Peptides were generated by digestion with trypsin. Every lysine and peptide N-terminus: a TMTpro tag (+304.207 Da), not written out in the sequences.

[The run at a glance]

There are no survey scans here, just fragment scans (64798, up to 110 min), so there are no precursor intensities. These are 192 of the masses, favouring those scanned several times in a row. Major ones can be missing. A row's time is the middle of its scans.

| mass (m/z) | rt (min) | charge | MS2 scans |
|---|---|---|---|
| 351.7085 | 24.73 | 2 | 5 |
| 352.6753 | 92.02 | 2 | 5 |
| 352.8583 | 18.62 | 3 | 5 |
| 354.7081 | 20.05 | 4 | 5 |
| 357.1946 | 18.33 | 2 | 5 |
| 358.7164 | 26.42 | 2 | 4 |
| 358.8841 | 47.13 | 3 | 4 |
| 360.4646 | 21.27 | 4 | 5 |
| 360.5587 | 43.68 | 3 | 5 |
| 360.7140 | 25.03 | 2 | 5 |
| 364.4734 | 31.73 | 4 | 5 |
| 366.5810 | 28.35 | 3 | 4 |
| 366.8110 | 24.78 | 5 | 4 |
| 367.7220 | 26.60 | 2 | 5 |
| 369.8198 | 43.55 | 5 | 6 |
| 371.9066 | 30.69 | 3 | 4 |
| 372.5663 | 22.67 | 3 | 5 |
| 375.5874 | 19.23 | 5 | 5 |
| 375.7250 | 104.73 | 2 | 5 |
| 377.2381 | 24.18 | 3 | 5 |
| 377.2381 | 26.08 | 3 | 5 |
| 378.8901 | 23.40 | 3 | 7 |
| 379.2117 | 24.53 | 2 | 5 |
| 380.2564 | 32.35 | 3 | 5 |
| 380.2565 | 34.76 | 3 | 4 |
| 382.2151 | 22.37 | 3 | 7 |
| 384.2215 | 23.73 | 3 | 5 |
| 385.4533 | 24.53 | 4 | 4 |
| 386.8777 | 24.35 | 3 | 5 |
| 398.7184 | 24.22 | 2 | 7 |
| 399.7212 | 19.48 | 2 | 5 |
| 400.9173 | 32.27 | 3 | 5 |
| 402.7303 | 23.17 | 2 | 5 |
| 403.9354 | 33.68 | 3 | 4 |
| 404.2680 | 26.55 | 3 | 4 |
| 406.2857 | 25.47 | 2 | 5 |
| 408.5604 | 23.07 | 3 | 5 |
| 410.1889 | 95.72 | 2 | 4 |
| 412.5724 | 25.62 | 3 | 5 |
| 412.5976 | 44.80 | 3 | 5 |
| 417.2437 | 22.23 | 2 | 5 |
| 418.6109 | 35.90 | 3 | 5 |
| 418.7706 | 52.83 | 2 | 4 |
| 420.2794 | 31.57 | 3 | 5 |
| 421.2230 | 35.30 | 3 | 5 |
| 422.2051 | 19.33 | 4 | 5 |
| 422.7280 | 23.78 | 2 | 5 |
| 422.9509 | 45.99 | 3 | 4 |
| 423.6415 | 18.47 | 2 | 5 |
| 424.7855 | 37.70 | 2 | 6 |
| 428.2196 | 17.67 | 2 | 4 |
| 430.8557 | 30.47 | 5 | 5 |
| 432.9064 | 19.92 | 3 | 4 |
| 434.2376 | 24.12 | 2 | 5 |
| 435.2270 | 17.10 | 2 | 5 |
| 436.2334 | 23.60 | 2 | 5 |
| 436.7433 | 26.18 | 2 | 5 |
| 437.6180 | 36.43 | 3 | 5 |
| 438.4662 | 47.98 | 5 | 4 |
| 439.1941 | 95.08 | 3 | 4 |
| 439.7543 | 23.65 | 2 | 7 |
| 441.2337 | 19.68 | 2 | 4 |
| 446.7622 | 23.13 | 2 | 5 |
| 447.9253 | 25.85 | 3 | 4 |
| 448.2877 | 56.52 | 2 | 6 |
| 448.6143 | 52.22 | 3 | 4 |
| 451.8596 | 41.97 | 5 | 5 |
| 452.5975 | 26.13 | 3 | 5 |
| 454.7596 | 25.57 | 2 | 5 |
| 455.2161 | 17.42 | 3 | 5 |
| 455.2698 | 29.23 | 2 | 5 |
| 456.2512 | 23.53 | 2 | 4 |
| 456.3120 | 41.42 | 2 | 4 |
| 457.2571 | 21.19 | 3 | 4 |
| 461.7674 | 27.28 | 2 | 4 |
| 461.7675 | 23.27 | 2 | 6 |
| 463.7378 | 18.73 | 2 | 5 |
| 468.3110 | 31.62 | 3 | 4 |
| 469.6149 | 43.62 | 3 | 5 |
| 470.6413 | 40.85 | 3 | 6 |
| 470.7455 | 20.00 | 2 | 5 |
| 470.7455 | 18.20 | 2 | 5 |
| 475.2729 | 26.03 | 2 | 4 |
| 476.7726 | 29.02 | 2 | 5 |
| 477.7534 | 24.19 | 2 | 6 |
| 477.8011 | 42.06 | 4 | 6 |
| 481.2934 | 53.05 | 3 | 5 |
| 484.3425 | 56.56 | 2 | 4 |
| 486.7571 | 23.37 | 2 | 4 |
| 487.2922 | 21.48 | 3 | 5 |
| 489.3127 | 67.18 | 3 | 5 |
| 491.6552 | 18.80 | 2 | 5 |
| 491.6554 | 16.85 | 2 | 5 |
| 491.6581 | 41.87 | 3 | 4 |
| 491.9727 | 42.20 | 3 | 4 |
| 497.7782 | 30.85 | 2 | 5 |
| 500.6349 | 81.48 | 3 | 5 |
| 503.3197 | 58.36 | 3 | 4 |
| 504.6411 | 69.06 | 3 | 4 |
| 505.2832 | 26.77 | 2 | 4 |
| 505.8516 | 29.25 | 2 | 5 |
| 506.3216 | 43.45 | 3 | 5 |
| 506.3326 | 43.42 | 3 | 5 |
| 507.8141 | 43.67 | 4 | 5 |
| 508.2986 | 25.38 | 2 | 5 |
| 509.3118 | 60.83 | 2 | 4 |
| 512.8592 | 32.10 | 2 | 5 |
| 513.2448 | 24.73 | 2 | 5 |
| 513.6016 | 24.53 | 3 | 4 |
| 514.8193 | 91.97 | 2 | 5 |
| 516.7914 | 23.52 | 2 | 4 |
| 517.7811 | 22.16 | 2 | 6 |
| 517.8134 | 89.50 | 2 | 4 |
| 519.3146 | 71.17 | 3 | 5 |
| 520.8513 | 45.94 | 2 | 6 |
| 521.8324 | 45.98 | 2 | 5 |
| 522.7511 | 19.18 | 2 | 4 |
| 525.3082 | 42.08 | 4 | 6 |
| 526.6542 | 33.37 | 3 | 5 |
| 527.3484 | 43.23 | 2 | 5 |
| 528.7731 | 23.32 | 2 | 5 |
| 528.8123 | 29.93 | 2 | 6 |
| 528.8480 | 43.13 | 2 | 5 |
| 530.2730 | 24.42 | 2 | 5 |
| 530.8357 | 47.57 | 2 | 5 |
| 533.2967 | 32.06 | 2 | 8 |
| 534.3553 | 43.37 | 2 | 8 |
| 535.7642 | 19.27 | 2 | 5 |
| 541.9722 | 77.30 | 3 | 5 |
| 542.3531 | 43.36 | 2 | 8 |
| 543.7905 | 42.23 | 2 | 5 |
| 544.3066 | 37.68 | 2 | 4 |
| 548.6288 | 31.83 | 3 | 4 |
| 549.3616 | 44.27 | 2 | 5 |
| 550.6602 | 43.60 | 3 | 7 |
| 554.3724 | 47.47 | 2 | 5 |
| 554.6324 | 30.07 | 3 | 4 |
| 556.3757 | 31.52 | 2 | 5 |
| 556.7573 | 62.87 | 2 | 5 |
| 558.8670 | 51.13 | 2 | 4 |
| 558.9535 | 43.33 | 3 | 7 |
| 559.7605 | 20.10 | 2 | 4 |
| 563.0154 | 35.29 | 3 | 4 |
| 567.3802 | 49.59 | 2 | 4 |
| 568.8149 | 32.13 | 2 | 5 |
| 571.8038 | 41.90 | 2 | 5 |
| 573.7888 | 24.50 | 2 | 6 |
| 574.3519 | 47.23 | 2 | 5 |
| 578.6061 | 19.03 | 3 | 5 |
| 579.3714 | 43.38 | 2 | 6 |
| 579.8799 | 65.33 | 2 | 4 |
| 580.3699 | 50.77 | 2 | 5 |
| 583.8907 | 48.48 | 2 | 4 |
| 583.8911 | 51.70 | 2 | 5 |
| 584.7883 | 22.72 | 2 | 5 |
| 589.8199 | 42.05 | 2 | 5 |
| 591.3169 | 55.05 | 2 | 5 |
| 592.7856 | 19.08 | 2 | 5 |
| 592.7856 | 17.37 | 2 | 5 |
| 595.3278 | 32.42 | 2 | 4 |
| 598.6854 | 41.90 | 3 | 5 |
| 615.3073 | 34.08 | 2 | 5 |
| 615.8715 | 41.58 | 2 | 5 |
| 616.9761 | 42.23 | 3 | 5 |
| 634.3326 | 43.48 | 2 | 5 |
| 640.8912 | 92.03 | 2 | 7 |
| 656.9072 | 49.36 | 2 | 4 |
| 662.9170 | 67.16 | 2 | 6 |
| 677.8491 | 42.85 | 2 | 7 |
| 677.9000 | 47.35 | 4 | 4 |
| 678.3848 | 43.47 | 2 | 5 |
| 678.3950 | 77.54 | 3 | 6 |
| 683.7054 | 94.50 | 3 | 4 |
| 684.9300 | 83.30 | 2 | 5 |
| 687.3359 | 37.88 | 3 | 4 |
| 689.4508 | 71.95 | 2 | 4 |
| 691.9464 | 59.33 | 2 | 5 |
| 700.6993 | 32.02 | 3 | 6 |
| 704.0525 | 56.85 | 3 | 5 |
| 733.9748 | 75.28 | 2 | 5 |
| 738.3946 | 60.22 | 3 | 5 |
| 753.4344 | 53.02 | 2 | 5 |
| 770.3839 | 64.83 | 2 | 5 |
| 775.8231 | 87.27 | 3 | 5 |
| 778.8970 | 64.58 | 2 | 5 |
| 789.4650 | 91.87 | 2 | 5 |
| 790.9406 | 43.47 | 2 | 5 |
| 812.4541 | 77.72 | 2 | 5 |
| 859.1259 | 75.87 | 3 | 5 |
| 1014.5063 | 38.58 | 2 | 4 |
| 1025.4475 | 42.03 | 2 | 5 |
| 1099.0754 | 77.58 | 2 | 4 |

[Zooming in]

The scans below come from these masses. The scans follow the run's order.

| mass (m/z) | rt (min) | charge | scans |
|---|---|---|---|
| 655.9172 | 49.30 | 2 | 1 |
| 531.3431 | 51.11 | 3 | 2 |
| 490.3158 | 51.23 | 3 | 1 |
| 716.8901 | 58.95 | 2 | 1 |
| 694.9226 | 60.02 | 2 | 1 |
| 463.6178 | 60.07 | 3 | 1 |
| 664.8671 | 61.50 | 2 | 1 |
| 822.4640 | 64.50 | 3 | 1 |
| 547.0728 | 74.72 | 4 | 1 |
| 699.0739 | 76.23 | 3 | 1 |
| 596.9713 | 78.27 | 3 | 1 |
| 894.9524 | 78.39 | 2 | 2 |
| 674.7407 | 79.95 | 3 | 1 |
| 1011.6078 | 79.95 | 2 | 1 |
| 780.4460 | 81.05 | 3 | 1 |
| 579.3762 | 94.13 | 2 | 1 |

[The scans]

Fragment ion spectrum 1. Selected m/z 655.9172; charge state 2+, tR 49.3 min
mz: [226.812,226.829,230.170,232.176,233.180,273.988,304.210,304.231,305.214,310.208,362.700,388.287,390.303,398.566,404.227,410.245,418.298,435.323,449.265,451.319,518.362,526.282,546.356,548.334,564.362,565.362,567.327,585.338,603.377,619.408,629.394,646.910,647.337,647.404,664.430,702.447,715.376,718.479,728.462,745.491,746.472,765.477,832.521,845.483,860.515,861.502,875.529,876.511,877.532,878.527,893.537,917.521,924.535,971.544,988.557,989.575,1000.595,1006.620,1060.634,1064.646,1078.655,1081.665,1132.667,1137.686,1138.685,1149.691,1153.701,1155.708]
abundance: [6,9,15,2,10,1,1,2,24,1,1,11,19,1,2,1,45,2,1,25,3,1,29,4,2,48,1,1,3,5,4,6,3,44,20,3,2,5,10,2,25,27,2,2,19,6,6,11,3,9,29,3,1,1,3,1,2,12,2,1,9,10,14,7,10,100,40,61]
Proposed sequence: not identified

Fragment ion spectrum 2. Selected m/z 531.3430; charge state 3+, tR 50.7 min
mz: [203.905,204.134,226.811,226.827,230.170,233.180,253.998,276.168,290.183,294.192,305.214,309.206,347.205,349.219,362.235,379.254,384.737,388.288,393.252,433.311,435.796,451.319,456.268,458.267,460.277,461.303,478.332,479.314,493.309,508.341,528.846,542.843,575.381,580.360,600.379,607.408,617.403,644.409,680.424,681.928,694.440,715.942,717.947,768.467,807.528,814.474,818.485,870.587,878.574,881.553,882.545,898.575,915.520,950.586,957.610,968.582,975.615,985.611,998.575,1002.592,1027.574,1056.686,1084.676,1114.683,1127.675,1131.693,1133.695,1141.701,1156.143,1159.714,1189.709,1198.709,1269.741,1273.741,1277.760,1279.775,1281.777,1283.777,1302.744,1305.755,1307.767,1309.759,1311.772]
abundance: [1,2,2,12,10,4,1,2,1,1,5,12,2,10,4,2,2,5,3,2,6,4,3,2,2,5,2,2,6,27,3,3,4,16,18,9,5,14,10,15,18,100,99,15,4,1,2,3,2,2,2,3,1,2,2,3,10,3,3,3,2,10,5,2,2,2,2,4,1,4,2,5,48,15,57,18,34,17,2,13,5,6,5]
Proposed sequence: GVRPAISVGK 0.99
Fragment assignments: 305.214 (tag ion) | 309.206 (b3^2) | 349.219 (b4-NH3^2) | 362.235 (b1) | 384.737 (b5-NH3^2) | 393.252 (b5^2) | 433.311 (a2) | 451.319 (y1) | 461.303 (b2) | 493.309 (b7^2) | 508.341 (y2) | 542.843 (b8^2) | 600.379 (b3-NH3) | 607.408 (y3) | 617.403 (b3) | 694.440 (y4) | 768.467 (b5-NH3) | 807.528 (y5) | 870.587 (a6) | 881.553 (b6-NH3) | 898.575 (b6) | 957.610 (y7-H2O) | 968.582 (b7-NH3) | 975.615 (y7) | 985.611 (b7) | 1056.686 (a8) | 1084.676 (b8) | 1114.683 (y8-NH3) | 1141.701 (b9)

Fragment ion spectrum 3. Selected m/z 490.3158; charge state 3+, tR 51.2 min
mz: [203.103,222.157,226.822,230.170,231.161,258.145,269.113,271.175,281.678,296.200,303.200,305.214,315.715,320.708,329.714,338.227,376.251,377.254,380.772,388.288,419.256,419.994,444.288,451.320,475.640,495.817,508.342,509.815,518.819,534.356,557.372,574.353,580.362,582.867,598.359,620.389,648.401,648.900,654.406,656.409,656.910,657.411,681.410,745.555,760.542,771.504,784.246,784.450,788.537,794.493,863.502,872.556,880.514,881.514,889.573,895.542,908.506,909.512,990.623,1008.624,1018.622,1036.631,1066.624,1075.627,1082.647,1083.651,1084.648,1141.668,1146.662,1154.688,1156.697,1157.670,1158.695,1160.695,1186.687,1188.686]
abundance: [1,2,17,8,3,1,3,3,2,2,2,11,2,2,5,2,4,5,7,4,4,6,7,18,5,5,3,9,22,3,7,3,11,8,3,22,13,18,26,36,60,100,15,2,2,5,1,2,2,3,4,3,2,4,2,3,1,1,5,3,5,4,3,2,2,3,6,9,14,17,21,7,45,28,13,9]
Proposed sequence: RLTLTEK 0.90
Fragment assignments: 231.161 (b1^2) | 281.678 (y2-H2O^2) | 305.214 (tag ion) | 329.714 (b3-NH3^2) | 338.227 (b3^2) | 451.320 (y1) | 509.815 (b6^2) | 557.372 (b2-NH3) | 580.362 (y2) | 681.410 (y3) | 771.504 (b4-NH3) | 788.537 (b4) | 794.493 (y4) | 872.556 (b5-NH3) | 889.573 (b5) | 895.542 (y5) | 990.623 (y6-H2O) | 1008.624 (y6) | 1018.622 (b6)

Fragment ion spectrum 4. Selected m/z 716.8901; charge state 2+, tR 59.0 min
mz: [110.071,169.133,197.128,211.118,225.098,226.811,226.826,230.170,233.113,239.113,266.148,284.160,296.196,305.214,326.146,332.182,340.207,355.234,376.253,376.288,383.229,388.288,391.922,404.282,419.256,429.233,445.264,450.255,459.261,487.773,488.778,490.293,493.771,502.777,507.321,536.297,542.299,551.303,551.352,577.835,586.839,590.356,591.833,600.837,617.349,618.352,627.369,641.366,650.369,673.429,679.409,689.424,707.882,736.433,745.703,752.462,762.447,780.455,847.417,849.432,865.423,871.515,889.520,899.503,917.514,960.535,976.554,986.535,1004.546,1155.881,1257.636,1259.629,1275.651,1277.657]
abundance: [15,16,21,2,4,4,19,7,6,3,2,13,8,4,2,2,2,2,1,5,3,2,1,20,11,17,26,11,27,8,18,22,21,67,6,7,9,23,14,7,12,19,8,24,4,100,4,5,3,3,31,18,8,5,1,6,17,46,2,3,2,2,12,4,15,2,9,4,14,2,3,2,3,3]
Proposed sequence: VFQTHSPVVD 0.99
Fragment assignments: 110.071 (Imm-H) | 169.133 (int PV-CO) | 197.128 (int PV) | 211.118 (int TH-CO) | 225.098 (int HS) | 233.113 (y2) | 239.113 (int TH) | 266.148 (int SPV-H2O) | 284.160 (int SPV) | 296.196 (int PVV) | 305.214 (tag ion) | 326.146 (int THS) | 332.182 (y3) | 376.288 (a1) | 383.229 (int SPVV) | 404.282 (b1) | 429.233 (y4) | 450.255 (b5-H2O^2) | 459.261 (b5^2) | 493.771 (b6-H2O^2) | 502.777 (b6^2) | 542.299 (b7-H2O^2) | 551.303 (b7^2) | 551.352 (b2) | 591.833 (b8-H2O^2) | 600.837 (b8^2) | 641.366 (b9-H2O^2) | 650.369 (b9^2) | 679.409 (b3) | 707.882 (precursor-H2O^2) | 752.462 (a4) | 762.447 (b4-H2O) | 780.455 (b4) | 889.520 (a5) | 899.503 (b5-H2O) | 917.514 (b5) | 976.554 (a6) | 986.535 (b6-H2O) | 1004.546 (b6)

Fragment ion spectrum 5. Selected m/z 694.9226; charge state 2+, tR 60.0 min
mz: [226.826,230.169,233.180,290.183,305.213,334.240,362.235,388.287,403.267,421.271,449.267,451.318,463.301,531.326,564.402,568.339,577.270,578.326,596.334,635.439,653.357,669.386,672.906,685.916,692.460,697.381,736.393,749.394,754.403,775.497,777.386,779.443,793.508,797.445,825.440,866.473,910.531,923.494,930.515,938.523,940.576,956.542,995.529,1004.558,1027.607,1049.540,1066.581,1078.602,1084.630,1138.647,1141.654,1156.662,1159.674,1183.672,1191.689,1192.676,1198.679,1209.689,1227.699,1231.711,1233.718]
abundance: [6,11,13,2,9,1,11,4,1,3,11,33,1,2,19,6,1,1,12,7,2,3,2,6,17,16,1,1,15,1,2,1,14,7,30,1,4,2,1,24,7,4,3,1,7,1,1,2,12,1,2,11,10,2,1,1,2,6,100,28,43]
Proposed sequence: GSFTGALK 0.99
Fragment assignments: 305.213 (tag ion) | 334.240 (a1) | 362.235 (b1) | 421.271 (a2) | 449.267 (b2) | 451.318 (y1) | 564.402 (y2) | 568.339 (a3) | 578.326 (b3-H2O) | 596.334 (b3) | 635.439 (y3) | 669.386 (a4) | 685.916 (precursor-H2O^2) | 692.460 (y4) | 697.381 (b4) | 736.393 (b5-H2O) | 754.403 (b5) | 775.497 (y5-H2O) | 793.508 (y5) | 797.445 (a6) | 825.440 (b6) | 910.531 (a7) | 938.523 (b7) | 940.576 (y6) | 1027.607 (y7)

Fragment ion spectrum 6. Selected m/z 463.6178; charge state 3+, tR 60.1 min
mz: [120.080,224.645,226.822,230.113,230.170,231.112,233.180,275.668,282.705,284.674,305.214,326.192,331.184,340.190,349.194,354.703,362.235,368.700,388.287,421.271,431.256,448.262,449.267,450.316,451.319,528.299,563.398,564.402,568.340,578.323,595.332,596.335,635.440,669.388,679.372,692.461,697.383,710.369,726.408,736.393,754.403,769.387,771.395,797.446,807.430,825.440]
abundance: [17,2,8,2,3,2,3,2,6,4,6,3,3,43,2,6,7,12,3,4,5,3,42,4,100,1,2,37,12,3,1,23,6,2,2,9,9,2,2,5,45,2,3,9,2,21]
Same neutral mass as scan 5, in a different charge state and at about the same time. Recurring here: that scan's b3, b4, b5, b6, y1, y2, y3 and y4.
Proposed sequence: GSFTGALK 0.99
Fragment assignments: 120.080 (Imm-F) | 230.113 (int TGA) | 282.705 (y2^2) | 305.214 (tag ion) | 362.235 (b1) | 421.271 (a2) | 431.256 (b2-H2O) | 449.267 (b2) | 451.319 (y1) | 564.402 (y2) | 568.340 (a3) | 578.323 (b3-H2O) | 596.335 (b3) | 635.440 (y3) | 669.388 (a4) | 679.372 (b4-H2O) | 692.461 (y4) | 697.383 (b4) | 726.408 (a5) | 736.393 (b5-H2O) | 754.403 (b5) | 797.446 (a6) | 807.430 (b6-H2O) | 825.440 (b6)

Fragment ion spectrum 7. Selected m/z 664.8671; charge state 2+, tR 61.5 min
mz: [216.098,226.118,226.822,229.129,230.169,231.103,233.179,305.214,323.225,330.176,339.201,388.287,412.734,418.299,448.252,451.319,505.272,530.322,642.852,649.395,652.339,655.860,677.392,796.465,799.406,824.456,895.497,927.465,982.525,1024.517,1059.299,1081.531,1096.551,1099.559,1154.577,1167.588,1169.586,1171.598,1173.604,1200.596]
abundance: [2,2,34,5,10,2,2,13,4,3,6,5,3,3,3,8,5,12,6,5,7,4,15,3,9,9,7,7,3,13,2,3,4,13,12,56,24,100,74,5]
Proposed sequence: PQFFASTAR 0.99
Fragment assignments: 229.129 (y2-NH3) | 305.214 (tag ion) | 330.176 (y3-NH3) | 505.272 (y5) | 530.322 (b2) | 649.395 (a3) | 652.339 (y6) | 655.860 (precursor-H2O^2) | 677.392 (b3) | 796.465 (a4) | 799.406 (y7) | 824.456 (b4) | 895.497 (b5) | 927.465 (y8) | 982.525 (b6)

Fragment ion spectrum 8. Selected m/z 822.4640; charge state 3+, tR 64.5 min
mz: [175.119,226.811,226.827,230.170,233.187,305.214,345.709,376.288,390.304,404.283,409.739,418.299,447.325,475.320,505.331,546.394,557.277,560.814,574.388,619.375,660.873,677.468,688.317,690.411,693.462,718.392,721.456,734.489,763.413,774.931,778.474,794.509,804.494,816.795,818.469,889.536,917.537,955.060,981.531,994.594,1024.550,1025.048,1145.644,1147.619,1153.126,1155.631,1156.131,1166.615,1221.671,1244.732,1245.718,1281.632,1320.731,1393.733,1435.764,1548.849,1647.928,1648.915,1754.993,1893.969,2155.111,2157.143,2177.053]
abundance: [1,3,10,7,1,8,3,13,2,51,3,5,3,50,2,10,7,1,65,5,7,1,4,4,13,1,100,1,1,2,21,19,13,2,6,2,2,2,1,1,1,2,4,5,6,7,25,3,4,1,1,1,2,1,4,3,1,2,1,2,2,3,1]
Proposed sequence: LSNAQVIDVTKMPNNGR 0.90
Fragment assignments: 175.119 (y1) | 305.214 (tag ion) | 390.304 (a1) | 418.299 (b1) | 505.331 (b2) | 557.277 (y5) | 560.814 (y7^2) | 619.375 (b3) | 660.873 (y9^2) | 688.317 (y6) | 690.411 (b4) | 718.392 (y10^2) | 774.931 (y11^2) | 816.795 (precursor-NH3^3) | 818.469 (b5) | 889.536 (b11^2) | 917.537 (b6) | 955.060 (b12^2) | 1024.550 (y16^2) | 1025.048 (y16^2 iso1) | 1145.644 (b8) | 1221.671 (y8) | 1320.731 (y9) | 1435.764 (y10) | 1548.849 (y11) | 1647.928 (y12)

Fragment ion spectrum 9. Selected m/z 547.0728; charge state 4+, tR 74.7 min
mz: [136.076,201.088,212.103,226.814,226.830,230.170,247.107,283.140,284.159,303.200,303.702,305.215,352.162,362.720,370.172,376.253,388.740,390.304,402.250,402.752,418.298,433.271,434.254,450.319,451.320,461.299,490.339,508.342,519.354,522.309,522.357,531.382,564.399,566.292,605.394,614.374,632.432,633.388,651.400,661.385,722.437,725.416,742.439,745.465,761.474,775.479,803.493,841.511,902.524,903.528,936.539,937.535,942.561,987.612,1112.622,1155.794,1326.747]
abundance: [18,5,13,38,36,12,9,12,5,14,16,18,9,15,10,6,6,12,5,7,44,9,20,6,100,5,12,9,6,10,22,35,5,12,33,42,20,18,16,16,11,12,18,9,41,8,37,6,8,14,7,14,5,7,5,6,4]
Proposed sequence: ILTEPNASITVQYK 0.99
Fragment assignments: 136.076 (Imm-Y) | 283.140 (int PNA) | 305.215 (tag ion) | 370.172 (int PNAS) | 390.304 (a1) | 418.298 (b1) | 451.320 (y1) | 531.382 (b2) | 614.374 (y2) | 632.432 (b3) | 725.416 (y3-NH3) | 742.439 (y3) | 761.474 (b4) | 841.511 (y4) | 942.561 (y5) | 1112.622 (b8-H2O) | 1326.747 (b10-H2O)
Probable second peptide in the scan: GLTGLGLAEAK, 3+, precursor 546.67. Ions: 522.357 (y2) | 633.388 (b4) | 651.400 (y3) | 722.437 (y4) | 803.493 (b6) | 987.612 (b8)

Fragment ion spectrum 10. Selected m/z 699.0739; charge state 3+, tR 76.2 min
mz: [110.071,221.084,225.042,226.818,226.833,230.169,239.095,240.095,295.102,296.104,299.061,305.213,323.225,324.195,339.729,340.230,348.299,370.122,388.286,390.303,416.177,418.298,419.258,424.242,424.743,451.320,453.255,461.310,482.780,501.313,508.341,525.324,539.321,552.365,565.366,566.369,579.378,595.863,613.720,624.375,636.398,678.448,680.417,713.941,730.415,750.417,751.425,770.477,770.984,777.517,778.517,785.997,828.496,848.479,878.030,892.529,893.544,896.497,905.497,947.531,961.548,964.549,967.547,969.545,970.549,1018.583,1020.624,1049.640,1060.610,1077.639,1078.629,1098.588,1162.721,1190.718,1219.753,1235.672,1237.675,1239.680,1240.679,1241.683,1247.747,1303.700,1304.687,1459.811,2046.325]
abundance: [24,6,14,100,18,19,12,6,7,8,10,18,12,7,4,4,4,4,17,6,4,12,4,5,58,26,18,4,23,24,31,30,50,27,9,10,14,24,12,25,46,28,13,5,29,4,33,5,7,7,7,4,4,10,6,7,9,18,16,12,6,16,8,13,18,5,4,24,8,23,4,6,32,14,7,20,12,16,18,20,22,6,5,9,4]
Proposed sequence: RGEIFGLLGPN(deam)GAGK 0.99
Fragment assignments: 305.213 (tag ion) | 324.195 (b3^2) | 424.743 (y6^2) | 451.320 (y1) | 453.255 (y7^2) | 482.780 (b6^2) | 501.313 (b2-NH3) | 508.341 (y2) | 539.321 (b7^2) | 579.378 (y3) | 595.863 (b8^2) | 624.375 (b9^2) | 636.398 (y4) | 730.415 (b11^2) | 750.417 (b12-NH3^2) | 751.425 (y5) | 848.479 (y6) | 905.497 (y7) | 947.531 (b6-NH3) | 964.549 (b6) | 1018.583 (y8) | 1049.640 (a7) | 1060.610 (b7-NH3) | 1077.639 (b7) | 1162.721 (a8) | 1190.718 (b8) | 1219.753 (a9) | 1247.747 (b9) | 1459.811 (b11)

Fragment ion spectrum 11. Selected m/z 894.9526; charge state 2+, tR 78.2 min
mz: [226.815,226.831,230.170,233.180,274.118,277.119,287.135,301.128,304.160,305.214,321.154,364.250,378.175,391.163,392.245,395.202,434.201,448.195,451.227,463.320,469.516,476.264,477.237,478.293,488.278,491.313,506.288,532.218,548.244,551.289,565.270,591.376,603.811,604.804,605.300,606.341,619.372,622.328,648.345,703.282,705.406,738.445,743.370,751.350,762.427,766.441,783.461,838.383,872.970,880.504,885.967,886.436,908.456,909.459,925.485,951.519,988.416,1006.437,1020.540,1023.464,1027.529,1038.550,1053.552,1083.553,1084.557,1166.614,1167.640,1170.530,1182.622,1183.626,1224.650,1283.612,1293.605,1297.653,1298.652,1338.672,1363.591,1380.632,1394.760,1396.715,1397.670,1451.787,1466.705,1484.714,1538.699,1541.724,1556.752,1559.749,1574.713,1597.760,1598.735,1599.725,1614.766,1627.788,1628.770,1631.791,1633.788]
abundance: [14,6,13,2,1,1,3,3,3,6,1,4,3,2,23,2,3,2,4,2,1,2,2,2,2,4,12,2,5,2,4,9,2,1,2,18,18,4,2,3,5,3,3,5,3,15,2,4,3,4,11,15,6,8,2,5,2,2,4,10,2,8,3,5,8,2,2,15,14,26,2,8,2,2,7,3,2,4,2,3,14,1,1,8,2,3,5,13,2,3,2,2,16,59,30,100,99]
Proposed sequence: SNLFQGSWNFER 0.99
Fragment assignments: 287.135 (y2-NH3) | 304.160 (y2) | 305.214 (tag ion) | 364.250 (a1) | 392.245 (b1) | 434.201 (y3-NH3) | 448.195 (int WNF) | 451.227 (y3) | 478.293 (a2) | 488.278 (b2-H2O) | 506.288 (b2) | 548.244 (y4-NH3) | 565.270 (y4) | 591.376 (a3) | 619.372 (b3) | 738.445 (a4) | 751.350 (y5) | 766.441 (b4) | 838.383 (y6) | 886.436 (precursor-NH3^2) | 951.519 (b6) | 1006.437 (y8-NH3) | 1020.540 (b7-H2O) | 1023.464 (y8) | 1038.550 (b7) | 1170.530 (y9) | 1283.612 (y10) | 1338.672 (b9) | 1380.632 (y11-NH3) | 1597.760 (b11-NH3)

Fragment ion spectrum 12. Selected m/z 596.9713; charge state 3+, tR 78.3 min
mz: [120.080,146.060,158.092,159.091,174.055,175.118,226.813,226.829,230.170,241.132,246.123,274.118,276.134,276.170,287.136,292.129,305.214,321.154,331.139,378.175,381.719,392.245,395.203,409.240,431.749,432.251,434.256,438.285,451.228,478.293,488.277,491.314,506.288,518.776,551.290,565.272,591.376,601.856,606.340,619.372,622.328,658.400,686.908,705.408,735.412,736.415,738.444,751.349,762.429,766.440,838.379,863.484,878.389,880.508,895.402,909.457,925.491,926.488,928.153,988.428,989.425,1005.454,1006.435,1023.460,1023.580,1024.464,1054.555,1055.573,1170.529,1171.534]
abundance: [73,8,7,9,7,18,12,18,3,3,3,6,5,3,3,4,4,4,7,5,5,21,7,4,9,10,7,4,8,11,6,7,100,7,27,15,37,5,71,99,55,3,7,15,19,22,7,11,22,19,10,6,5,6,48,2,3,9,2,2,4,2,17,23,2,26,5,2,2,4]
The same neutral mass as scan 11, in a different charge state and at about the same time. The peaks in common include scan 11's b3, b4, y3, y4, y5, y6, y8 and y9.
Proposed sequence: SNLFQGSWNFER 0.99
Fragment assignments: 120.080 (Imm-F) | 158.092 (y1-NH3) | 159.091 (Imm-W) | 175.118 (y1) | 246.123 (int SW-CO) | 274.118 (int SW) | 276.134 (int FQ) | 287.136 (y2-NH3) | 305.214 (tag ion) | 331.139 (int GSW) | 392.245 (b1) | 451.228 (y3) | 478.293 (a2) | 488.277 (b2-H2O) | 506.288 (b2) | 565.272 (y4) | 591.376 (a3) | 619.372 (b3) | 738.444 (a4) | 751.349 (y5) | 766.440 (b4) | 838.379 (y6) | 895.402 (y7) | 1005.454 (y8-H2O) | 1006.435 (y8-NH3) | 1023.460 (y8) | 1024.464 (y8 iso1) | 1170.529 (y9)

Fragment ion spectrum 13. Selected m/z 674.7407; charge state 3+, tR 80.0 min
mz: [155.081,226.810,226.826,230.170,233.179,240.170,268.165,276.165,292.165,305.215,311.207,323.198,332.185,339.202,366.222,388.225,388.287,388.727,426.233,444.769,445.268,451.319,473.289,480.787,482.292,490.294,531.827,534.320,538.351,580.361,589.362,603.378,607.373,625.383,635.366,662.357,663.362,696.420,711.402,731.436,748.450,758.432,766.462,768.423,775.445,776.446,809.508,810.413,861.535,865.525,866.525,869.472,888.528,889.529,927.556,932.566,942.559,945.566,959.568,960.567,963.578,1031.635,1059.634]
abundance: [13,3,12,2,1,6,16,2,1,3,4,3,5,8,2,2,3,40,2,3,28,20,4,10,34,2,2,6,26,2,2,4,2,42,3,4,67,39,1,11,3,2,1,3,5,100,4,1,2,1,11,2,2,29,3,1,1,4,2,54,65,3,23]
Proposed sequence: TGAELLAVPGIASSK 0.99
Fragment assignments: 155.081 (int PG) | 268.165 (int AVP) | 305.215 (tag ion) | 339.202 (int PGIA) | 426.233 (int PGIAS) | 445.268 (b2-H2O) | 451.319 (y1) | 473.289 (y7-H2O^2) | 482.292 (y7^2) | 531.827 (y8^2) | 534.320 (b3) | 538.351 (y2) | 607.373 (y3-H2O) | 625.383 (y3) | 635.366 (a4) | 663.362 (b4) | 696.420 (y4) | 748.450 (a5) | 758.432 (b5-H2O) | 776.446 (b5) | 809.508 (y5) | 861.535 (a6) | 866.525 (y6) | 889.529 (b6) | 932.566 (a7) | 942.559 (b7-H2O) | 945.566 (y7-H2O) | 960.567 (b7) | 963.578 (y7) | 1031.635 (a8) | 1059.634 (b8)

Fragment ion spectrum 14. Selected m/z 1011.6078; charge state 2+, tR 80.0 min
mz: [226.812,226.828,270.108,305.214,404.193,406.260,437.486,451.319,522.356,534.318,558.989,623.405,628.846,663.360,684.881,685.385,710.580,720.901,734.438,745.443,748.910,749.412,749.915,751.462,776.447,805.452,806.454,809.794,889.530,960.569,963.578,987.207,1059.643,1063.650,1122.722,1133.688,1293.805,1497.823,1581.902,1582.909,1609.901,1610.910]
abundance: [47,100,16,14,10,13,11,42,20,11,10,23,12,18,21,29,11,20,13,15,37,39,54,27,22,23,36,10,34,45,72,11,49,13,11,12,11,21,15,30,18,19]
Same neutral mass as scan 13, in a different charge state and at about the same time. Shared peaks include that scan's b3, b4, b5, b6, b7, b8, y1 and y7.
Proposed sequence: TGAELLAVPGIASSK 0.99
Fragment assignments: 305.214 (tag ion) | 406.260 (b1) | 451.319 (y1) | 534.318 (b3) | 663.360 (b4) | 776.447 (b5) | 889.530 (b6) | 960.569 (b7) | 963.578 (y7) | 1059.643 (b8) | 1133.688 (y9)

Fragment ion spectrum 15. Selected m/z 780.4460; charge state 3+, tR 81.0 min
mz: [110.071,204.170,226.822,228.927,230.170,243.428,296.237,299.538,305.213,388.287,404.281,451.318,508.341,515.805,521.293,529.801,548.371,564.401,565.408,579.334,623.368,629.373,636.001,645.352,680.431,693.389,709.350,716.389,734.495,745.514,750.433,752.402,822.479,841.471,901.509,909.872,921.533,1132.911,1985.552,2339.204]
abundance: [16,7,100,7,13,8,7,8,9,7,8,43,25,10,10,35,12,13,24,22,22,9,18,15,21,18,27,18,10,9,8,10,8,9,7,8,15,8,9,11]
Proposed sequence: VLYPGSHVVEIFAN(deam)GK 0.90
Fragment assignments: 110.071 (Imm-H) | 305.213 (tag ion) | 404.281 (b1) | 451.318 (y1) | 508.341 (y2) | 529.801 (b7^2) | 579.334 (b8^2) | 623.368 (y3) | 680.431 (b3) | 693.389 (b10^2) | 841.471 (y5) | 921.533 (b6)

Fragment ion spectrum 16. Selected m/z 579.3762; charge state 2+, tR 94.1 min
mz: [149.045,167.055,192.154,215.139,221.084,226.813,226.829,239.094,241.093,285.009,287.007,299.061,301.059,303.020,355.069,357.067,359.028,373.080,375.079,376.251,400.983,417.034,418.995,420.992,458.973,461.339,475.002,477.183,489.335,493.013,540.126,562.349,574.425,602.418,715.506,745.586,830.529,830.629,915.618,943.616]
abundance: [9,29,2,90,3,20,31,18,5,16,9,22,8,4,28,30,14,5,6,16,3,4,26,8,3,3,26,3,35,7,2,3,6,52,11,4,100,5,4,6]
Proposed sequence: ALLIDLPV 0.98
Fragment assignments: 215.139 (y2) | 376.251 (b1) | 461.339 (a2) | 489.335 (b2) | 574.425 (a3) | 602.418 (b3) | 715.506 (b4) | 830.529 (b5) | 915.618 (a6) | 943.616 (b6)

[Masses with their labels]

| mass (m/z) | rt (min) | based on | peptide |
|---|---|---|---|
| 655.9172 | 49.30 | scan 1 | not assigned |
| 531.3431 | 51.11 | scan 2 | GVRPAISVGK |
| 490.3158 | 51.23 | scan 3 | RLTLTEK |
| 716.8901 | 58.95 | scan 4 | VFQTHSPVVD |
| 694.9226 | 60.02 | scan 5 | GSFTGALK |
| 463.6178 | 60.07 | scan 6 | GSFTGALK |
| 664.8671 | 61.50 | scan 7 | PQFFASTAR |
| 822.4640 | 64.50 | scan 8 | LSNAQVIDVTKMPNNGR |
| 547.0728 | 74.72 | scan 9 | ILTEPNASITVQYK |
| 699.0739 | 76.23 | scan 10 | RGEIFGLLGPN(deam)GAGK |
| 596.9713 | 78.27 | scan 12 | SNLFQGSWNFER |
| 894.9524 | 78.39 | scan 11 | SNLFQGSWNFER |
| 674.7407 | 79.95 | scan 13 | TGAELLAVPGIASSK |
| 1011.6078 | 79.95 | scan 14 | TGAELLAVPGIASSK |
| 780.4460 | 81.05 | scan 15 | VLYPGSHVVEIFAN(deam)GK |
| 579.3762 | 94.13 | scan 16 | ALLIDLPV |